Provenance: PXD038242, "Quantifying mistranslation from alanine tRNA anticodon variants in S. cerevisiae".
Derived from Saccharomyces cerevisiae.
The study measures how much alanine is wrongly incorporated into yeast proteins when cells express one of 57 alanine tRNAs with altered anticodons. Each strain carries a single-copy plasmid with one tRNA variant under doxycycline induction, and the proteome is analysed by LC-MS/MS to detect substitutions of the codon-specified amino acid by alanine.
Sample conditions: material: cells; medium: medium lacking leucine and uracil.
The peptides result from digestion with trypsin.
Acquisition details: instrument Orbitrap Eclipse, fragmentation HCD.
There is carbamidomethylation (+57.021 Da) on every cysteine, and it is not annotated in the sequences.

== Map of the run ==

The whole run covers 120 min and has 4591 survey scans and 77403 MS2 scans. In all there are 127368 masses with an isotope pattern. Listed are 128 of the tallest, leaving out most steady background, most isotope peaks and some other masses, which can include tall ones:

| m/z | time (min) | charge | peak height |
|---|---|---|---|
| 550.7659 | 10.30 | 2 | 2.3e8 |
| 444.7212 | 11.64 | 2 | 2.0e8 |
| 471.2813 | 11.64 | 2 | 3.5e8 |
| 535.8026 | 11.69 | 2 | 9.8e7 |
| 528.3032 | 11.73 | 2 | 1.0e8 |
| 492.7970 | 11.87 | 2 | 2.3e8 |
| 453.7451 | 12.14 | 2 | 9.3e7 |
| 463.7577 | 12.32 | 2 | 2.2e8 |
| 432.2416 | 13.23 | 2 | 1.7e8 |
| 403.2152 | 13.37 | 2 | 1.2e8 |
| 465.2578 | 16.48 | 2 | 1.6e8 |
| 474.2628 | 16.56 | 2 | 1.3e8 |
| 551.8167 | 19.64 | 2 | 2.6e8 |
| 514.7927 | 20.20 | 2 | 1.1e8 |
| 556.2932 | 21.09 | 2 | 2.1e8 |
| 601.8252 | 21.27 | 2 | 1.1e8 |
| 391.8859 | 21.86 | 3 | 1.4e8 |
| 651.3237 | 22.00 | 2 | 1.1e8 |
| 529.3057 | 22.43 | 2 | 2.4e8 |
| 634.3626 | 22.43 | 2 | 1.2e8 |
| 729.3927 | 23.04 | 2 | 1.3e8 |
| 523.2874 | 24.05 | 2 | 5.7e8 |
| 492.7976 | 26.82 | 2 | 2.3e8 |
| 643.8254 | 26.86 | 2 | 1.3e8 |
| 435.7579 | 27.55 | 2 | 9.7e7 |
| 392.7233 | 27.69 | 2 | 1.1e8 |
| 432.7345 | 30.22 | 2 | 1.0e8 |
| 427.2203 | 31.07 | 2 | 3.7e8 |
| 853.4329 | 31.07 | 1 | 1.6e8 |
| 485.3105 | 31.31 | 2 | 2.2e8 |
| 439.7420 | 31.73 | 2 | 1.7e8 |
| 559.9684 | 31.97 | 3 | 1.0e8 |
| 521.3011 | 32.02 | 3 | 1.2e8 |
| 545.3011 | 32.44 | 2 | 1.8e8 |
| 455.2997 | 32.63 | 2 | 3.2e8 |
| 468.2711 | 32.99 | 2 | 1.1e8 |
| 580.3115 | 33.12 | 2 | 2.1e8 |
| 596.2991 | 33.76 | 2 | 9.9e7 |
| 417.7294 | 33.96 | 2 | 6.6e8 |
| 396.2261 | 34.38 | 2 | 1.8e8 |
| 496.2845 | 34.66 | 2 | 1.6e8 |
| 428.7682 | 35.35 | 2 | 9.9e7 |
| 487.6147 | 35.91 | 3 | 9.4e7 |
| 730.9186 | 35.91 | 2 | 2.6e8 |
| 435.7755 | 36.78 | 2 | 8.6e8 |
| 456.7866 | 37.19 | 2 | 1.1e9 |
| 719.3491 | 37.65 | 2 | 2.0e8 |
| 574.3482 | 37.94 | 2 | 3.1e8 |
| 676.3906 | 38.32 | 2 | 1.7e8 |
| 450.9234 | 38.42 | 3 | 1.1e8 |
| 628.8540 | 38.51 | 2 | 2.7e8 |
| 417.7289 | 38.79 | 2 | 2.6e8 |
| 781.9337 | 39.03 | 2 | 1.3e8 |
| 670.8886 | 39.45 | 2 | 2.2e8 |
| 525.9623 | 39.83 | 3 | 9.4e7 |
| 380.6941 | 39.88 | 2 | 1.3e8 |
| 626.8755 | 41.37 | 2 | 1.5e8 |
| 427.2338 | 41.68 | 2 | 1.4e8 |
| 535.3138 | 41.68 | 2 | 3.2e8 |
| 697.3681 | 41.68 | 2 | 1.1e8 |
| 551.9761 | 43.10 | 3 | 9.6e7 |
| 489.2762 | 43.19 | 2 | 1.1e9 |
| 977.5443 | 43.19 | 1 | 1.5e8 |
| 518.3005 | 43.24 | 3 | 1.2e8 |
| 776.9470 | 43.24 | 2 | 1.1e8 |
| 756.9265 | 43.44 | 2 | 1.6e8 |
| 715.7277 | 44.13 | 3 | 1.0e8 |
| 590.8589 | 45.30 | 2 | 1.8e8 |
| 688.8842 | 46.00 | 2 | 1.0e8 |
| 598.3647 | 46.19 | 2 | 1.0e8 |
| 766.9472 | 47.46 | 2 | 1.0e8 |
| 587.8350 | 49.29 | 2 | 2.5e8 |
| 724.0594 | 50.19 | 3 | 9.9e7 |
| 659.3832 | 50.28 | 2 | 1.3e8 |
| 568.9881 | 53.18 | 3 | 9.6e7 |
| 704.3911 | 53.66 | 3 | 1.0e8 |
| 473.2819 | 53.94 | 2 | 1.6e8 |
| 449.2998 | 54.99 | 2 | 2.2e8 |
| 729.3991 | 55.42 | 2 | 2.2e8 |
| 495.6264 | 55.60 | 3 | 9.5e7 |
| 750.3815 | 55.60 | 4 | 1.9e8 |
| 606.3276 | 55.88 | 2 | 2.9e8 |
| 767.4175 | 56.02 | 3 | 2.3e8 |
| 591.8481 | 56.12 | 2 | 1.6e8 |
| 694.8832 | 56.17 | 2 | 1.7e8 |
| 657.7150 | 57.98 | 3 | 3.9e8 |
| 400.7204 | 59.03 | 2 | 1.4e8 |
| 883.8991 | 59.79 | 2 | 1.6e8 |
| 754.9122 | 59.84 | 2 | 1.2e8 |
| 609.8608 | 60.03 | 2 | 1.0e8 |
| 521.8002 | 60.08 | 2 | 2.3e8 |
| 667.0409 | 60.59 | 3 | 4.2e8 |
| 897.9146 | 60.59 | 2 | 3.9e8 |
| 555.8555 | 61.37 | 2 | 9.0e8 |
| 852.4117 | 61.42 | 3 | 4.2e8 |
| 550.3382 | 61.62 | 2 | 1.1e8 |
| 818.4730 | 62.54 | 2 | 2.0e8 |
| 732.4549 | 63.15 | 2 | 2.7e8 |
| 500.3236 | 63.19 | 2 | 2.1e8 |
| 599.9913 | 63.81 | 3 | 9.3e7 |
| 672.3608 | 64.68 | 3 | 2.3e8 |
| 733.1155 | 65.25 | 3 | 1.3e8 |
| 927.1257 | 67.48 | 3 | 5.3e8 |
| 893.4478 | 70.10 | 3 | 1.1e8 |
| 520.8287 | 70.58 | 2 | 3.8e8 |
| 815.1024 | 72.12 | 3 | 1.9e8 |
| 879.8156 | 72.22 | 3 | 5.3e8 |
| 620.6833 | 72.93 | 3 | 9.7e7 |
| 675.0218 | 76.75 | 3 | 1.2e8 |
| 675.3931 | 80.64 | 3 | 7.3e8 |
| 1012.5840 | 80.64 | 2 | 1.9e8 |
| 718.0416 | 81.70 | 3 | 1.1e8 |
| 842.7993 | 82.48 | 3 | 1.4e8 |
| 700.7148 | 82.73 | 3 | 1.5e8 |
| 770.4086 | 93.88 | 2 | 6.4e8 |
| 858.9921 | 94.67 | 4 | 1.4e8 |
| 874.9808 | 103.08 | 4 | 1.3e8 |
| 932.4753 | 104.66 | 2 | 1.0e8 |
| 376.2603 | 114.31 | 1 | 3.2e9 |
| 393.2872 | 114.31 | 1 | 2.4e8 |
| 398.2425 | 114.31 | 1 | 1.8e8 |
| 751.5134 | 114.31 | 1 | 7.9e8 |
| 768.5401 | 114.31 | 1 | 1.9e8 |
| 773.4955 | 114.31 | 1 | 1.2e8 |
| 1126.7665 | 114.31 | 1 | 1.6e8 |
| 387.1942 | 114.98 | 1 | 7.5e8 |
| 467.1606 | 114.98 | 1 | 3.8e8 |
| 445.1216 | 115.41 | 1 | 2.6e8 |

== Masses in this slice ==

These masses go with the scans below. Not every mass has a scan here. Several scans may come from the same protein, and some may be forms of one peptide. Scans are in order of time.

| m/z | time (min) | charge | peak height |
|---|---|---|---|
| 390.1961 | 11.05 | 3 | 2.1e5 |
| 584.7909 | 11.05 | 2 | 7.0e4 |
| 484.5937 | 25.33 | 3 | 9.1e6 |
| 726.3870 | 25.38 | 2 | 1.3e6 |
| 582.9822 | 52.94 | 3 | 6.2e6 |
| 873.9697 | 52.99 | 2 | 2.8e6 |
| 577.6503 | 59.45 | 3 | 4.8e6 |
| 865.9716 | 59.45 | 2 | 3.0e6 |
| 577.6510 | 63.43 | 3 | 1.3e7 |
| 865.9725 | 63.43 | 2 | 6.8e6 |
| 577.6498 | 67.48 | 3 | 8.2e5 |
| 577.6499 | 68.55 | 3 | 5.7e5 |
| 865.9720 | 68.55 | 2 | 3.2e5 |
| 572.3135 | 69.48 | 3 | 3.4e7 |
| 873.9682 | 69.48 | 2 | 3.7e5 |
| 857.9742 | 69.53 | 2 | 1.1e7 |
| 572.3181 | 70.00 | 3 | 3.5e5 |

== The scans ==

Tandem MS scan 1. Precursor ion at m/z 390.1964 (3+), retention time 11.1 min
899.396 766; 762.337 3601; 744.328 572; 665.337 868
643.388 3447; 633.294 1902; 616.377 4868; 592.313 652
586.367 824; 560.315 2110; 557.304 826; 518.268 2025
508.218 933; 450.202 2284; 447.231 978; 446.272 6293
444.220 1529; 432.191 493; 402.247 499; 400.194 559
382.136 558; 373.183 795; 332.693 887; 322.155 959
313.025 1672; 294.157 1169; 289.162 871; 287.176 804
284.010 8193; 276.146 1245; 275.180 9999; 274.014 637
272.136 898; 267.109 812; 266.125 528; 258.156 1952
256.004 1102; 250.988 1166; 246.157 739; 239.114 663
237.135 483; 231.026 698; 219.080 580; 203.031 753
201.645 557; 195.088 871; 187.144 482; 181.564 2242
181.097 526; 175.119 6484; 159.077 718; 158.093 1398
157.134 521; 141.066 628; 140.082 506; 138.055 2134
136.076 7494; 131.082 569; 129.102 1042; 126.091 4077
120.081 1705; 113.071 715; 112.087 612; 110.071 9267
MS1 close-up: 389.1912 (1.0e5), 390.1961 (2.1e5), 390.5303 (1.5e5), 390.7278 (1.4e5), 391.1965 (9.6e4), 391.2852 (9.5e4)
Peak identities: 175.119: y1; 289.162: y2; 518.268: y4; 633.294: y5; 762.337: y6; 899.396: y7; 450.202: y7++; 158.093: y1-NH3; 272.136: y2-NH3; 400.194: y3-NH3; 744.328: y6-H2O; 294.157: int(GVH); 382.136: int(HED); 110.071: imm(H); 112.087: imm(R-NH3)
Candidates:
1. LGVHEDTQNR (99%)
Probably mixed in: HGAIINR, 2+, precursor 390.73. Ions: 195.088: b2; 266.125: b3; 402.247: y3; 586.367: y5; 643.388: y6

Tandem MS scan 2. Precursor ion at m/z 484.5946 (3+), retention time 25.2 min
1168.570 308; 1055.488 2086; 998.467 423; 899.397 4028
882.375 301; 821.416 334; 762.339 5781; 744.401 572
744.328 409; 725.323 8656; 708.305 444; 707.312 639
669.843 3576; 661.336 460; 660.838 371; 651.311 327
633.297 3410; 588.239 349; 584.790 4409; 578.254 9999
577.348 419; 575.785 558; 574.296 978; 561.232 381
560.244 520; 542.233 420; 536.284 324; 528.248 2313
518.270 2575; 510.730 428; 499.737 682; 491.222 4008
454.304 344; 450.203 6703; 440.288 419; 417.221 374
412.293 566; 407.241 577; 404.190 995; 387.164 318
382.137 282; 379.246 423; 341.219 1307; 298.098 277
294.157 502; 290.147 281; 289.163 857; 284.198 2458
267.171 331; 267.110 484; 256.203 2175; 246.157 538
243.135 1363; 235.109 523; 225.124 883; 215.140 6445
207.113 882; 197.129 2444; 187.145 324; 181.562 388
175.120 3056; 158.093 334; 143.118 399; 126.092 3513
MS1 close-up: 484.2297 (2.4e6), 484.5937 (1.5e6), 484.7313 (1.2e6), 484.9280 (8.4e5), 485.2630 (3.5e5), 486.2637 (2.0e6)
Compared with scan 1, this peptide measures about 283.19 Da heavier. The peaks in common include that scan's y1, y2, y4, y5, y6, y7 and y7++.
Peak identities: 175.120: y1; 289.163: y2; 417.221: y3; 518.270: y4; 633.297: y5; 762.339: y6; 899.397: y7; 450.203: y7++; 998.467: y8; 499.737: y8++; 1055.488: y9; 528.248: y9++; 1168.570: y10; 584.790: y10++; 669.843: y11++; 284.198: b2; 454.304: b4; 158.093: y1-NH3; 744.328: y6-H2O; 882.375: y7-NH3; 491.222: y8-NH3++; 575.785: y10-H2O++; 660.838: y11-H2O++; 661.336: y11-NH3++; 267.171: b2-NH3; 256.203: a2; 267.110: int(HE); 294.157: int(GVH); 341.219: int(K[+42.0106]LG); 382.137: int(HED); 407.241: int(LGVH); 440.288: int(K[+42.0106]LGV); 126.092: imm(K(ac)-NH3); 143.118: imm(K(ac))
Candidates:
1. IK[+42.0106]LGVHEDTQNR (99%)

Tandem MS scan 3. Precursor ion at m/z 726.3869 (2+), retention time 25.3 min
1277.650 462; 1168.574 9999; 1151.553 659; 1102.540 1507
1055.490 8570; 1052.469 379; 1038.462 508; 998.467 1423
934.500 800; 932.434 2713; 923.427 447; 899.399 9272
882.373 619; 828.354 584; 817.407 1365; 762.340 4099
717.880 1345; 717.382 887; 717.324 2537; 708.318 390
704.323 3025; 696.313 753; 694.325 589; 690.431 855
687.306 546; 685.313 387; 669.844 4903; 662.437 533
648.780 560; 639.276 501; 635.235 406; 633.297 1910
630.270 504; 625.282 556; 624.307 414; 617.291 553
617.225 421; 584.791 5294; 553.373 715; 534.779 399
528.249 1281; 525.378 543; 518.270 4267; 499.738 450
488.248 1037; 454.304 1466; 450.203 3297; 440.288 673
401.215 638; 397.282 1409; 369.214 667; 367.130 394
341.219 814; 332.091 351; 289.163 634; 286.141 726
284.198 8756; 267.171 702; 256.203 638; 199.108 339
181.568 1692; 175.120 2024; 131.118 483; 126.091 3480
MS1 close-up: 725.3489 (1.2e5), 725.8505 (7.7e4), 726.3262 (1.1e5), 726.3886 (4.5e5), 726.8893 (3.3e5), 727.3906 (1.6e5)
Same neutral mass as scan 2, at another charge and at about the same time. Recurring here: that scan's y7++, y8, y8++, y9, y9++, y10, y10++ and y11++.
Peak identities: 175.120: y1; 289.163: y2; 518.270: y4; 633.297: y5; 762.340: y6; 899.399: y7; 450.203: y7++; 998.467: y8; 499.738: y8++; 1055.490: y9; 528.249: y9++; 1168.574: y10; 584.791: y10++; 669.844: y11++; 284.198: b2; 397.282: b3; 454.304: b4; 553.373: b5; 690.431: b6; 934.500: b8; 1277.650: b11; 882.373: y7-NH3; 1038.462: y9-NH3; 1151.553: y10-NH3; 267.171: b2-NH3; 256.203: a2; 525.378: a5; 662.437: a6; 717.382: prec-H2O++; 341.219: int(K[+42.0106]LG); 440.288: int(K[+42.0106]LGV); 126.091: imm(K(ac)-NH3); 717.880: prec-H2O++ M+1
Candidates:
1. IK[+42.0106]LGVHEDTQNR (99%)

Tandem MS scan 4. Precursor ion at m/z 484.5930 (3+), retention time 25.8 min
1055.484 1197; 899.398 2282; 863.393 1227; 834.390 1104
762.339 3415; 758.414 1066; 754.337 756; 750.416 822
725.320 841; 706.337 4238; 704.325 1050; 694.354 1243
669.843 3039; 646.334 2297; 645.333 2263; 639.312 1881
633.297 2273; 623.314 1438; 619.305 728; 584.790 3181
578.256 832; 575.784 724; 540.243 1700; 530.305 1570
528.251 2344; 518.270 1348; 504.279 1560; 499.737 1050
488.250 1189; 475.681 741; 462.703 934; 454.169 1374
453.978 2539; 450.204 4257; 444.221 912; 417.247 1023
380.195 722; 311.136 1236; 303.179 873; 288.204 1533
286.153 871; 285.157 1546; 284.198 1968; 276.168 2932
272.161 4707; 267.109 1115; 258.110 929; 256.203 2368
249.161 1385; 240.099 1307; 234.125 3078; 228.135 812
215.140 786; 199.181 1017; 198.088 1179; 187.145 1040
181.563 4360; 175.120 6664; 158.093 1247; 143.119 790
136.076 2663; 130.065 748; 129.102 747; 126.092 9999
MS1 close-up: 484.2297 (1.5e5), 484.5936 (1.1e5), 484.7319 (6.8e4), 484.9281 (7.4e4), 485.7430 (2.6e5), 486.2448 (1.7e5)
Same neutral mass as scan 3, at another charge. Recurring here: that scan's y6, y7, y7++, y8++, y9, y9++, y10++ and y11++.
Peak identities: 175.120: y1; 518.270: y4; 633.297: y5; 762.339: y6; 899.398: y7; 450.204: y7++; 499.737: y8++; 1055.484: y9; 528.251: y9++; 584.790: y10++; 669.843: y11++; 284.198: b2; 158.093: y1-NH3; 575.784: y10-H2O++; 256.203: a2; 126.092: imm(K(ac)-NH3); 143.119: imm(K(ac))
Candidates:
1. IK[+42.0106]LGVHEDTQNR (95%)

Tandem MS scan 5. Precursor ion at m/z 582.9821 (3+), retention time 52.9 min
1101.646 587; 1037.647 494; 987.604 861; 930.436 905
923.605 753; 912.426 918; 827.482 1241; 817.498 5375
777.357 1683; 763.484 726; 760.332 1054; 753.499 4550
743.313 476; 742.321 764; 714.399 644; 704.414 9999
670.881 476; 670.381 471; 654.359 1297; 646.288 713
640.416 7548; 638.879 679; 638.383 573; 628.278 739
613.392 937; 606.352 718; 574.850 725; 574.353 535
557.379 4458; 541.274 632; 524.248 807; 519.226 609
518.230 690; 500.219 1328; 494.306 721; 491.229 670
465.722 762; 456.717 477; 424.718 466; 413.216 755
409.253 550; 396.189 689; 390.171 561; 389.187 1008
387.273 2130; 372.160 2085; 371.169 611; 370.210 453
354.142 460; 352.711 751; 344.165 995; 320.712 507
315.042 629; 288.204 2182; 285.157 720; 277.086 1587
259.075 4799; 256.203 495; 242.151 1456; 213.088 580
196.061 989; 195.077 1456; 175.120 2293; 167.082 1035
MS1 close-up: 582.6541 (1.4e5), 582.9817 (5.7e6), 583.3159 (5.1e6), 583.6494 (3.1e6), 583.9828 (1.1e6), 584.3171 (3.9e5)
Peak identities: 175.120: y1; 288.204: y2; 387.273: y3; 987.604: y7; 494.306: y7++; 1101.646: y8; 277.086: b2; 390.171: b3; 518.230: b4; 646.288: b5; 760.332: b6; 213.088: b2-CH4SO; 259.075: b2-H2O; 372.160: b3-H2O; 500.219: b4-H2O; 628.278: b5-H2O; 742.321: b6-H2O; 743.313: b6-NH3; 370.210: int(LQQ); 371.169: int(QQN); 389.187: int(M[+15.9949]LQ)
Candidates:
1. EM[+15.9949]LQQNKIMK[+100.0160]VIR (55%)
2. EM[+15.9949]LQQNK[+100.0160]IMKVIR (30%)
Positional isomers that this scan does not fully resolve.

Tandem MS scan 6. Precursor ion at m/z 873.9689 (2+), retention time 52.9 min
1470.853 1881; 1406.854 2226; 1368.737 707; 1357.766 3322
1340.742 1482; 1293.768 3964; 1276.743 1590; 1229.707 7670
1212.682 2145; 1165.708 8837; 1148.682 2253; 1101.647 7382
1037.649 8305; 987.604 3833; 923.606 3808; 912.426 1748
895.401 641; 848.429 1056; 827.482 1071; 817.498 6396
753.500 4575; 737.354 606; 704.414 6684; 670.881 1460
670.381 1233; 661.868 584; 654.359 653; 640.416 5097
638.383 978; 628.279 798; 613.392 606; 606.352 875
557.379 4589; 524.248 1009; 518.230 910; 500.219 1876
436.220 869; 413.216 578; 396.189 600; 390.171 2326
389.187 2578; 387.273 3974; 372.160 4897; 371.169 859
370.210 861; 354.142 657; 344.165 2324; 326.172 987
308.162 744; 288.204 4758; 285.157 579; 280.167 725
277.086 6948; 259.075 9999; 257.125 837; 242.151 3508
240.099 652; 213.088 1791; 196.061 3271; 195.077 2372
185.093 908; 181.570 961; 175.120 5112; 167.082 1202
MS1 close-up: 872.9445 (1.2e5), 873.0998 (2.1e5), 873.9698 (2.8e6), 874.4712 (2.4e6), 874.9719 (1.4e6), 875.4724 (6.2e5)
Peak identities: 175.120: y1; 288.204: y2; 387.273: y3; 987.604: y7; 1101.647: y8; 1229.707: y9; 1357.766: y10; 1470.853: y11; 277.086: b2; 390.171: b3; 518.230: b4; 1212.682: y9-NH3; 1340.742: y10-NH3; 213.088: b2-CH4SO; 259.075: b2-H2O; 326.172: b3-CH4SO; 372.160: b3-H2O; 500.219: b4-H2O; 628.279: b5-H2O; 242.151: int(LQ); 257.125: int(QQ); 370.210: int(LQQ); 371.169: int(QQN); 389.187: int(M[+15.9949]LQ)
Candidates:
1. EM[+15.9949]LQQNKIMK[+100.0160]VIR (75%)
2. EM[+15.9949]LQQNK[+100.0160]IMKVIR (15%)
Positional isomers that this scan does not fully resolve.

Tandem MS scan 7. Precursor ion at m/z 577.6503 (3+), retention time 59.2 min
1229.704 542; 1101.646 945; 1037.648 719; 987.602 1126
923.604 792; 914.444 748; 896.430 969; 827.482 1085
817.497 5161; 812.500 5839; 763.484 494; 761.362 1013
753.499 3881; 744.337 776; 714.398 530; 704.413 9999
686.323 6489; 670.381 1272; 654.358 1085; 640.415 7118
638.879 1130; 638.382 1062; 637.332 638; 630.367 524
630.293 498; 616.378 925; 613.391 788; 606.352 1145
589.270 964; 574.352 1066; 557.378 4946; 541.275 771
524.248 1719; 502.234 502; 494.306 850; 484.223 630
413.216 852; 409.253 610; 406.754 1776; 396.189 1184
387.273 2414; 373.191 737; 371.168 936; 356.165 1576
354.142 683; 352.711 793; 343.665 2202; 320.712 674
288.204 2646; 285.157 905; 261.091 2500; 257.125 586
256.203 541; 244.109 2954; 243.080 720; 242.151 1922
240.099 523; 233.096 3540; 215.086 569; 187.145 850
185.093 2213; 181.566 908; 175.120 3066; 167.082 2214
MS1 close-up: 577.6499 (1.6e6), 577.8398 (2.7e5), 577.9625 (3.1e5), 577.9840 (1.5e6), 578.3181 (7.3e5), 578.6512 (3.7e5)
Peak identities: 175.120: y1; 288.204: y2; 387.273: y3; 557.378: y4; 704.413: y5; 352.711: y5++; 817.497: y6; 409.253: y6++; 987.602: y7; 494.306: y7++; 1101.646: y8; 1229.704: y9; 261.091: b2; 502.234: b4; 630.293: b5; 744.337: b6; 914.444: b7; 640.415: y5-CH4SO; 320.712: y5-CH4SO++; 753.499: y6-CH4SO; 923.604: y7-CH4SO; 1037.648: y8-CH4SO; 243.080: b2-H2O; 356.165: b3-H2O; 484.223: b4-H2O; 896.430: b7-H2O; 233.096: a2; 242.151: int(LQ); 257.125: int(QQ); 285.157: int(NK[+42.0106]); 371.168: int(QQN); 373.191: int(MLQ); 413.216: int(QNK[+42.0106]); 541.275: int(QQNK[+42.0106])
Candidates:
1. EMLQQNK[+42.0106]IM[+15.9949]K[+42.0106]VIR (90%)

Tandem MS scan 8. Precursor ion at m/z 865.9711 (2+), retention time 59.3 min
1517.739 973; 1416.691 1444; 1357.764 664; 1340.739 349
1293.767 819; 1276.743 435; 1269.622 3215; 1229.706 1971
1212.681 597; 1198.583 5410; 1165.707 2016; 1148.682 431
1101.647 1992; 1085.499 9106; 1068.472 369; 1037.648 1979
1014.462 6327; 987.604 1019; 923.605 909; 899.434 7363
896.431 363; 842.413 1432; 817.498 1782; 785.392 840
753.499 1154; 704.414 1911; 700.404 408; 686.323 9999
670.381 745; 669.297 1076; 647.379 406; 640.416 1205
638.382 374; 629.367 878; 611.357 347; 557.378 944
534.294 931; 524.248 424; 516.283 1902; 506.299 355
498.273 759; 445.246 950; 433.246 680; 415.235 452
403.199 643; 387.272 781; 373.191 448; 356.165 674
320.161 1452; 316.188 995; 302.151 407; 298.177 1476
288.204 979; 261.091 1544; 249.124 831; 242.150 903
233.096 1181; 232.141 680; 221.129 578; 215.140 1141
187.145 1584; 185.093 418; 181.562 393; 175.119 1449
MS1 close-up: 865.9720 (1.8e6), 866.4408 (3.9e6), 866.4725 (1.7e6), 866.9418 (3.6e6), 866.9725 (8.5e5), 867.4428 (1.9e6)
Same neutral mass as scan 7, in a different charge state and at about the same time. Recurring here: scan 7's y2, y3, y4, y5, y6, y7, y8 and y9.
Peak identities: 175.119: y1; 288.204: y2; 387.272: y3; 557.378: y4; 704.414: y5; 817.498: y6; 987.604: y7; 1101.647: y8; 1229.706: y9; 1357.764: y10; 261.091: b2; 640.416: y5-CH4SO; 753.499: y6-CH4SO; 923.605: y7-CH4SO; 1037.648: y8-CH4SO; 1165.707: y9-CH4SO; 1212.681: y9-NH3; 1293.767: y10-CH4SO; 1340.739: y10-NH3; 356.165: b3-H2O; 896.431: b7-H2O; 233.096: a2
Candidates:
1. EMLQQNK[+42.0106]IM[+15.9949]K[+42.0106]VIR (90%)

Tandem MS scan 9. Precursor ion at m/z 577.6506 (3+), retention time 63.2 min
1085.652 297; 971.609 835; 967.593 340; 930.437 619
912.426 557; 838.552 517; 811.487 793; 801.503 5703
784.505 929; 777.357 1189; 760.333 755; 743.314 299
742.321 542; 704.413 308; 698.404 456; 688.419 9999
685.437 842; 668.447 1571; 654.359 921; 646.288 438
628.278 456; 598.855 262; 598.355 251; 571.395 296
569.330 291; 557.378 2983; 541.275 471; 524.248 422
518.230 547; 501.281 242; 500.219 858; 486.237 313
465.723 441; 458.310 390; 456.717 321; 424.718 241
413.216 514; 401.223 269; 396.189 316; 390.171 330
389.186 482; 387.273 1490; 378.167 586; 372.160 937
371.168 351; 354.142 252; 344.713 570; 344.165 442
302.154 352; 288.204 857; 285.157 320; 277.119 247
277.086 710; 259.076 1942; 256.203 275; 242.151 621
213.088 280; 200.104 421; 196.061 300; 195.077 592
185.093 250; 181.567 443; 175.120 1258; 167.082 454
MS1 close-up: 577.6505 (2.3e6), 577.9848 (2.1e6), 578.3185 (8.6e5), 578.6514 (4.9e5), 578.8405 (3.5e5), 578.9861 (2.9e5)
The same precursor as scan 7, but 4 min later. A modification may sit on another residue here, which would move the fragments between the two sites. Recurring here: that scan's y1, y2, y3 and y4.
Peak identities: 175.120: y1; 288.204: y2; 387.273: y3; 557.378: y4; 688.419: y5; 344.713: y5++; 801.503: y6; 971.609: y7; 1085.652: y8; 277.086: b2; 390.171: b3; 518.230: b4; 646.288: b5; 760.333: b6; 930.437: b7; 465.723: b7++; 213.088: b2-CH4SO; 259.076: b2-H2O; 372.160: b3-H2O; 500.219: b4-H2O; 628.278: b5-H2O; 742.321: b6-H2O; 912.426: b7-H2O; 456.717: b7-H2O++; 242.151: int(LQ); 285.157: int(NK[+42.0106]); 302.154: int(MK[+42.0106]); 371.168: int(QQN); 389.186: int(M[+15.9949]LQ); 401.223: int(MK[+42.0106]V); 413.216: int(QNK[+42.0106]); 541.275: int(QQNK[+42.0106])
Candidates:
1. EM[+15.9949]LQQNK[+42.0106]IMK[+42.0106]VIR (90%)

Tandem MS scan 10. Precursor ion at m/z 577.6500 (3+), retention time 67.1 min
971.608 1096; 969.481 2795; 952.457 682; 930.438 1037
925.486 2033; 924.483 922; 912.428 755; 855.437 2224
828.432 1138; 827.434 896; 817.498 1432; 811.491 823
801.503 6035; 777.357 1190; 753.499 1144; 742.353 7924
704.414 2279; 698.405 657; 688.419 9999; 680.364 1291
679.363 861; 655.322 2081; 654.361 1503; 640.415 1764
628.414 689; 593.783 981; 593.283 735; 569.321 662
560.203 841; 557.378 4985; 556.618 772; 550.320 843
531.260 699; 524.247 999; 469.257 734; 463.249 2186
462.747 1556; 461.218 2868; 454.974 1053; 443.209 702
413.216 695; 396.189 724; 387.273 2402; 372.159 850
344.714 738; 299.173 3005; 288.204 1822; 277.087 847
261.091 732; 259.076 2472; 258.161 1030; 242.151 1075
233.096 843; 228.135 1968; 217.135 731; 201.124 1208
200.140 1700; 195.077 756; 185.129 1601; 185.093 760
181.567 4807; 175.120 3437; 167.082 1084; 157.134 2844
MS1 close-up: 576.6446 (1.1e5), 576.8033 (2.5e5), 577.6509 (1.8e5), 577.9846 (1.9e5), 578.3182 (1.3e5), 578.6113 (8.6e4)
Same neutral mass as scan 8, at another charge, but 8 min later. A modification may sit on another residue here, which would move the fragments between the two sites. Recurring here: scan 8's y1, y2, y3 and y4.
Peak identities: 175.120: y1; 288.204: y2; 387.273: y3; 557.378: y4; 688.419: y5; 344.714: y5++; 801.503: y6; 971.608: y7; 277.087: b2; 930.438: b7; 259.076: b2-H2O; 372.159: b3-H2O; 912.428: b7-H2O; 413.216: int(QNK[+42.0106])
Candidates:
1. EM[+15.9949]LQQNK[+42.0106]IMK[+42.0106]VIR (90%)

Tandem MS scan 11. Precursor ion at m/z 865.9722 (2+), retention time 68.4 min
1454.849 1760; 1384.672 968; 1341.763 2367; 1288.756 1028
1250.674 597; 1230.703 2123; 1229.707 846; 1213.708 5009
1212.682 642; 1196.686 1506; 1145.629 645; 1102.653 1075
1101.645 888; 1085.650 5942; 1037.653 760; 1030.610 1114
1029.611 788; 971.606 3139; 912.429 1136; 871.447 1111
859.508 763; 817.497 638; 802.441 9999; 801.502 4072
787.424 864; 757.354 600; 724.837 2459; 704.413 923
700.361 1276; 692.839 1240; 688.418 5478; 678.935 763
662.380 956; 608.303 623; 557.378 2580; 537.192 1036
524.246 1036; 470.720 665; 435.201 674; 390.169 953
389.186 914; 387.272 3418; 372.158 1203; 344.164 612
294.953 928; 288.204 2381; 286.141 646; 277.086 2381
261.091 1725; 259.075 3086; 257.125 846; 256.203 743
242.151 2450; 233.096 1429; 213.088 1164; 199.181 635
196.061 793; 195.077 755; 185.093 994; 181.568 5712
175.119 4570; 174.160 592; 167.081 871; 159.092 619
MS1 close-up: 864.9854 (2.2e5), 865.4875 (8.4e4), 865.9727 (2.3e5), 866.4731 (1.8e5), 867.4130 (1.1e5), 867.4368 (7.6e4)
The same neutral mass as scan 9, in a different charge state, but 5 min later. Recurring here: scan 9's y1, y2, y3, y4, y5, y6, y7 and y8.
Peak identities: 175.119: y1; 288.204: y2; 387.272: y3; 557.378: y4; 688.418: y5; 801.502: y6; 971.606: y7; 1085.650: y8; 1213.708: y9; 1341.763: y10; 1454.849: y11; 277.086: b2; 390.169: b3; 1196.686: y9-NH3; 213.088: b2-CH4SO; 259.075: b2-H2O; 372.158: b3-H2O; 912.429: b7-H2O; 242.151: int(LQ); 257.125: int(QQ); 389.186: int(M[+15.9949]LQ)
Candidates:
1. EM[+15.9949]LQQNK[+42.0106]IMK[+42.0106]VIR (90%)

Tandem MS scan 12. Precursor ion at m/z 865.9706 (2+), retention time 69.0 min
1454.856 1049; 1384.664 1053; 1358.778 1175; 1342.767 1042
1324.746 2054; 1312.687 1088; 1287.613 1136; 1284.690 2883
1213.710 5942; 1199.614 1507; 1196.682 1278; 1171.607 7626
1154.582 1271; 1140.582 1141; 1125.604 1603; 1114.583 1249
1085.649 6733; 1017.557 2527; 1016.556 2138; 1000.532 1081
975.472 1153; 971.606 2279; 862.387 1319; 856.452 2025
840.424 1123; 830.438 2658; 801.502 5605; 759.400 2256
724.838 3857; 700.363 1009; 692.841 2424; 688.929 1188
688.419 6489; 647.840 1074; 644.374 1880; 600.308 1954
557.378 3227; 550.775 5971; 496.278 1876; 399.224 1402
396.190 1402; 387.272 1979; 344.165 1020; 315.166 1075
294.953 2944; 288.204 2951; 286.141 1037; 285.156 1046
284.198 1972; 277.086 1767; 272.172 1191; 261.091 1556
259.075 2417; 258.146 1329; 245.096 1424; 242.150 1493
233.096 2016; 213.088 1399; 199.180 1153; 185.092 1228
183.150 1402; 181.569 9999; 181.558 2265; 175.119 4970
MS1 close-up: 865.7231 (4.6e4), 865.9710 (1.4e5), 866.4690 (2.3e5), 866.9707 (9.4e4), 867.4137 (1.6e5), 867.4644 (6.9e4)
Same precursor as scan 8, but 10 min later. A modification may sit on another residue here, which would move the fragments between the two sites. Shared peaks include scan 8's y1, y2, y3 and y4.
Peak identities: 175.119: y1; 288.204: y2; 387.272: y3; 557.378: y4; 688.419: y5; 801.502: y6; 971.606: y7; 1085.649: y8; 1213.710: y9; 1454.856: y11; 277.086: b2; 1196.682: y9-NH3; 1324.746: y10-NH3; 213.088: b2-CH4SO; 259.075: b2-H2O
Candidates:
1. EM[+15.9949]LQQNK[+42.0106]IMK[+42.0106]VIR (90%)

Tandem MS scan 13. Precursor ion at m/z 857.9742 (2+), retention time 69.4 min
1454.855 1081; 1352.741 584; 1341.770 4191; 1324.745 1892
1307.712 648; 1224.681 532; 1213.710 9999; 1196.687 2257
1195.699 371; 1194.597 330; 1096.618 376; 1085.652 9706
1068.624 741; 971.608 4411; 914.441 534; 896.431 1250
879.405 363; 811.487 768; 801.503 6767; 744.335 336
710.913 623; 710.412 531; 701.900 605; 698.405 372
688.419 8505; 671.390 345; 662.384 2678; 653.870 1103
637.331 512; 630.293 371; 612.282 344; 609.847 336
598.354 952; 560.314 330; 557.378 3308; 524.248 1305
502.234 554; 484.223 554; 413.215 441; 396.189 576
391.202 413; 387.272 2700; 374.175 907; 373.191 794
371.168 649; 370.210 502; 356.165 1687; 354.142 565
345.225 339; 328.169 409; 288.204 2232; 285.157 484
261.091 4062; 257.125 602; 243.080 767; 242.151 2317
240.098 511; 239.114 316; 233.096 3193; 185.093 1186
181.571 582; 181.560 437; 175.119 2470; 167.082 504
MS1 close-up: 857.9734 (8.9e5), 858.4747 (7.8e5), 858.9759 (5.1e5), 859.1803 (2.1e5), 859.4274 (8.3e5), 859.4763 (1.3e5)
Relative to scan 12, the neutral mass is about 15.99 Da lighter. Recurring here: that scan's y3, y4, y5, y6, y7, y8, y9 and y11. Shifted by that mass: that scan's b2 to 261.091.
Peak identities: 175.119: y1; 288.204: y2; 387.272: y3; 557.378: y4; 688.419: y5; 801.503: y6; 971.608: y7; 1085.652: y8; 1213.710: y9; 1341.770: y10; 671.390: y10++; 1454.855: y11; 261.091: b2; 374.175: b3; 502.234: b4; 630.293: b5; 744.335: b6; 914.441: b7; 1068.624: y8-NH3; 1196.687: y9-NH3; 1324.745: y10-NH3; 243.080: b2-H2O; 356.165: b3-H2O; 484.223: b4-H2O; 612.282: b5-H2O; 896.431: b7-H2O; 233.096: a2; 242.151: int(LQ); 257.125: int(QQ); 285.157: int(NK[+42.0106]); 370.210: int(LQQ); 371.168: int(QQN); 373.191: int(MLQ); 413.215: int(QNK[+42.0106])
Candidates:
1. EMLQQNK[+42.0106]IMK[+42.0106]VIR (90%)

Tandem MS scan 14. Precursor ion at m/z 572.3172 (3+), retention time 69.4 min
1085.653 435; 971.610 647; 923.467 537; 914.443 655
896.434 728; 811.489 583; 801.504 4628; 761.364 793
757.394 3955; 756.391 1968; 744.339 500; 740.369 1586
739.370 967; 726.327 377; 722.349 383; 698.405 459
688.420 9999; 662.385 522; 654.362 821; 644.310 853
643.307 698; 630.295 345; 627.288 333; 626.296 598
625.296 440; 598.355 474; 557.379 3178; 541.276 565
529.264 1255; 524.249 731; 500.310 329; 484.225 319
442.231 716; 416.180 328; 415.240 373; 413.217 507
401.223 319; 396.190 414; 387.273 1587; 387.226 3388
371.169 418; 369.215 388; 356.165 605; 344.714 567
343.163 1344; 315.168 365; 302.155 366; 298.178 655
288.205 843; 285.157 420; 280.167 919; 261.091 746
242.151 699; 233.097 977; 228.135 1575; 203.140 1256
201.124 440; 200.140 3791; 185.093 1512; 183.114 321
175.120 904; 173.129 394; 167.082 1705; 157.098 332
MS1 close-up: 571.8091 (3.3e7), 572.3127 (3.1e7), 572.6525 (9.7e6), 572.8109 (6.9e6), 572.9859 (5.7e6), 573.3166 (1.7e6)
Same neutral mass as scan 13, at another charge and at about the same time. The peaks in common include scan 13's y1, y2, y3, y4, y5, y6, y7 and y8.
Peak identities: 175.120: y1; 288.205: y2; 387.273: y3; 557.379: y4; 688.420: y5; 344.714: y5++; 801.504: y6; 971.610: y7; 1085.653: y8; 261.091: b2; 630.295: b5; 744.339: b6; 914.443: b7; 356.165: b3-H2O; 484.225: b4-H2O; 726.327: b6-H2O; 896.434: b7-H2O; 233.097: a2; 242.151: int(LQ); 285.157: int(NK[+42.0106]); 302.155: int(MK[+42.0106]); 371.169: int(QQN); 401.223: int(MK[+42.0106]V); 413.217: int(QNK[+42.0106]); 415.240: int(K[+42.0106]IM); 541.276: int(QQNK[+42.0106])
Candidates:
1. EMLQQNK[+42.0106]IMK[+42.0106]VIR (90%)

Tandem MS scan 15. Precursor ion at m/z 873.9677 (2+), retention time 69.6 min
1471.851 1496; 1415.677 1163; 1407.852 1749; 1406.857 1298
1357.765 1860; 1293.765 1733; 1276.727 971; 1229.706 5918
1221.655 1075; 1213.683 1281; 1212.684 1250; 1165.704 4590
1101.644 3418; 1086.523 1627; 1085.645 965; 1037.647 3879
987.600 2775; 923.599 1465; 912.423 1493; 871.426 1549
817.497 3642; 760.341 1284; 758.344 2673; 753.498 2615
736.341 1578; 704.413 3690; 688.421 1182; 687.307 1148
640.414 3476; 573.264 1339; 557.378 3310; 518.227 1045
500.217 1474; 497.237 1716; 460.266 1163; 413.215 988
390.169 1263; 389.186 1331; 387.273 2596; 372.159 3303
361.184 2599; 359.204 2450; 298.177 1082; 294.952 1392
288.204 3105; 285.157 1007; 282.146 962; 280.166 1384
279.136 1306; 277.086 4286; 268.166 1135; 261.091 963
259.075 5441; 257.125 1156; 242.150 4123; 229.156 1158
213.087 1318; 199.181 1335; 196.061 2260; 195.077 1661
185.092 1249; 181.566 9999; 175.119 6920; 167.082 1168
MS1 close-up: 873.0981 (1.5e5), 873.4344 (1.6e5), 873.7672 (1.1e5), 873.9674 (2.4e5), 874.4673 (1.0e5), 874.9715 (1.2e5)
Relative to scan 9, the neutral mass is about 15.99 Da heavier. The peaks in common include that scan's b2, b3, b4, b6, y1, y2 and y3. Shifted by that mass: scan 9's y7 to 987.600, y8 to 1101.644.
Peak identities: 175.119: y1; 288.204: y2; 387.273: y3; 987.600: y7; 1101.644: y8; 1229.706: y9; 1357.765: y10; 277.086: b2; 390.169: b3; 518.227: b4; 760.341: b6; 1212.684: y9-NH3; 213.087: b2-CH4SO; 259.075: b2-H2O; 372.159: b3-H2O; 500.217: b4-H2O; 389.186: int(M[+15.9949]LQ); 1213.683: y9-NH3 M+1
Candidates:
1. EM[+15.9949]LQQNKIMK[+100.0160]VIR (70%)
2. EM[+15.9949]LQQNK[+100.0160]IMKVIR (20%)
Positional isomers that this scan does not fully resolve.

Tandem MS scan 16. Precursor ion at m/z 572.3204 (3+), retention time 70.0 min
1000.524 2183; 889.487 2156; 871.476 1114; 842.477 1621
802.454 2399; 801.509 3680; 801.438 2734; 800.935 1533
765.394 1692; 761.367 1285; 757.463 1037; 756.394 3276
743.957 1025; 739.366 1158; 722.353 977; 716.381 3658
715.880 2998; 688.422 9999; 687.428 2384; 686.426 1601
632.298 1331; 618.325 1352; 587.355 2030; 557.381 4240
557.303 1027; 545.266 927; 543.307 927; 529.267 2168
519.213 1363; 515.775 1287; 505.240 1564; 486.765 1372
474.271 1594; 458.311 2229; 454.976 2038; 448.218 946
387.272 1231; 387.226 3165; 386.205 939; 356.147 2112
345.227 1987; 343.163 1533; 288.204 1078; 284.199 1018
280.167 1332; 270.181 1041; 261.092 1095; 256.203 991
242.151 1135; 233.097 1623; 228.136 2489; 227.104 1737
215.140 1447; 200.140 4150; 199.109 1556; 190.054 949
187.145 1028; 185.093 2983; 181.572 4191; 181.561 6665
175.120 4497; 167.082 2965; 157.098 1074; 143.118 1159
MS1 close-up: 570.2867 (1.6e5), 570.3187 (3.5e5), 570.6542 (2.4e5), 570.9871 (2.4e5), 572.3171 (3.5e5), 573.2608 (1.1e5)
The same neutral mass as scan 13, in a different charge state. Recurring here: scan 13's b2, y1, y2, y3, y4, y5 and y6.
Peak identities: 175.120: y1; 288.204: y2; 387.272: y3; 557.381: y4; 688.422: y5; 801.509: y6; 261.092: b2; 233.097: a2; 143.118: imm(K(ac))
Candidates:
1. EMLQQNK[+42.0106]IMK[+42.0106]VIR (90%)

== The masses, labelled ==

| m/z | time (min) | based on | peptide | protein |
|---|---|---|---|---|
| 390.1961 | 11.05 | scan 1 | LGVHEDTQNR | HSC82 (or a close relative) |
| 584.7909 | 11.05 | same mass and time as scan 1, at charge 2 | LGVHEDTQNR | HSC82 (or a close relative) |
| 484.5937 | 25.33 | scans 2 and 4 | IK[+42.0106]LGVHEDTQNR | HSC82 (or a close relative) |
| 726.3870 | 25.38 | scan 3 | IK[+42.0106]LGVHEDTQNR | HSC82 (or a close relative) |
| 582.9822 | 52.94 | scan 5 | EM[+15.9949]LQQNKIMK[+100.0160]VIR (site uncertain) | HSC82 (or a close relative) |
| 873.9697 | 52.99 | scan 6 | EM[+15.9949]LQQNKIMK[+100.0160]VIR (site uncertain) | HSC82 (or a close relative) |
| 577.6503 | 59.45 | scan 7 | EMLQQNK[+42.0106]IM[+15.9949]K[+42.0106]VIR | HSC82 (or a close relative) |
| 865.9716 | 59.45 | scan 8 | EMLQQNK[+42.0106]IM[+15.9949]K[+42.0106]VIR | HSC82 (or a close relative) |
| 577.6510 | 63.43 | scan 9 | EM[+15.9949]LQQNK[+42.0106]IMK[+42.0106]VIR | HSC82 (or a close relative) |
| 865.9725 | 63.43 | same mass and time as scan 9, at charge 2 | EM[+15.9949]LQQNK[+42.0106]IMK[+42.0106]VIR | HSC82 (or a close relative) |
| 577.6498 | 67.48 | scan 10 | EM[+15.9949]LQQNK[+42.0106]IMK[+42.0106]VIR | HSC82 (or a close relative) |
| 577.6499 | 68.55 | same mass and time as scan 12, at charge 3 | EM[+15.9949]LQQNK[+42.0106]IMK[+42.0106]VIR | HSC82 (or a close relative) |
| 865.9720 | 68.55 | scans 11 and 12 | EM[+15.9949]LQQNK[+42.0106]IMK[+42.0106]VIR | HSC82 (or a close relative) |
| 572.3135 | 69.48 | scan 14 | EMLQQNK[+42.0106]IMK[+42.0106]VIR | HSC82 (or a close relative) |
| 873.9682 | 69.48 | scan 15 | EM[+15.9949]LQQNKIMK[+100.0160]VIR (site uncertain) | HSC82 (or a close relative) |
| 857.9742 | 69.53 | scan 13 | EMLQQNK[+42.0106]IMK[+42.0106]VIR | HSC82 (or a close relative) |
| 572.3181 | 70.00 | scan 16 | EMLQQNK[+42.0106]IMK[+42.0106]VIR | HSC82 (or a close relative) |

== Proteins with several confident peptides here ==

- Scans 1, 2, 3, 4, 5, 6, 7, 8, 9, 10, 11, 12, 13, 14, 15 and 16: 3 peptides of ATP-dependent molecular chaperone HSC82 (HSC82, P15108). These scans cover residues 377-389 and 421-432 of its 705 residues. Each could also come from a close relative.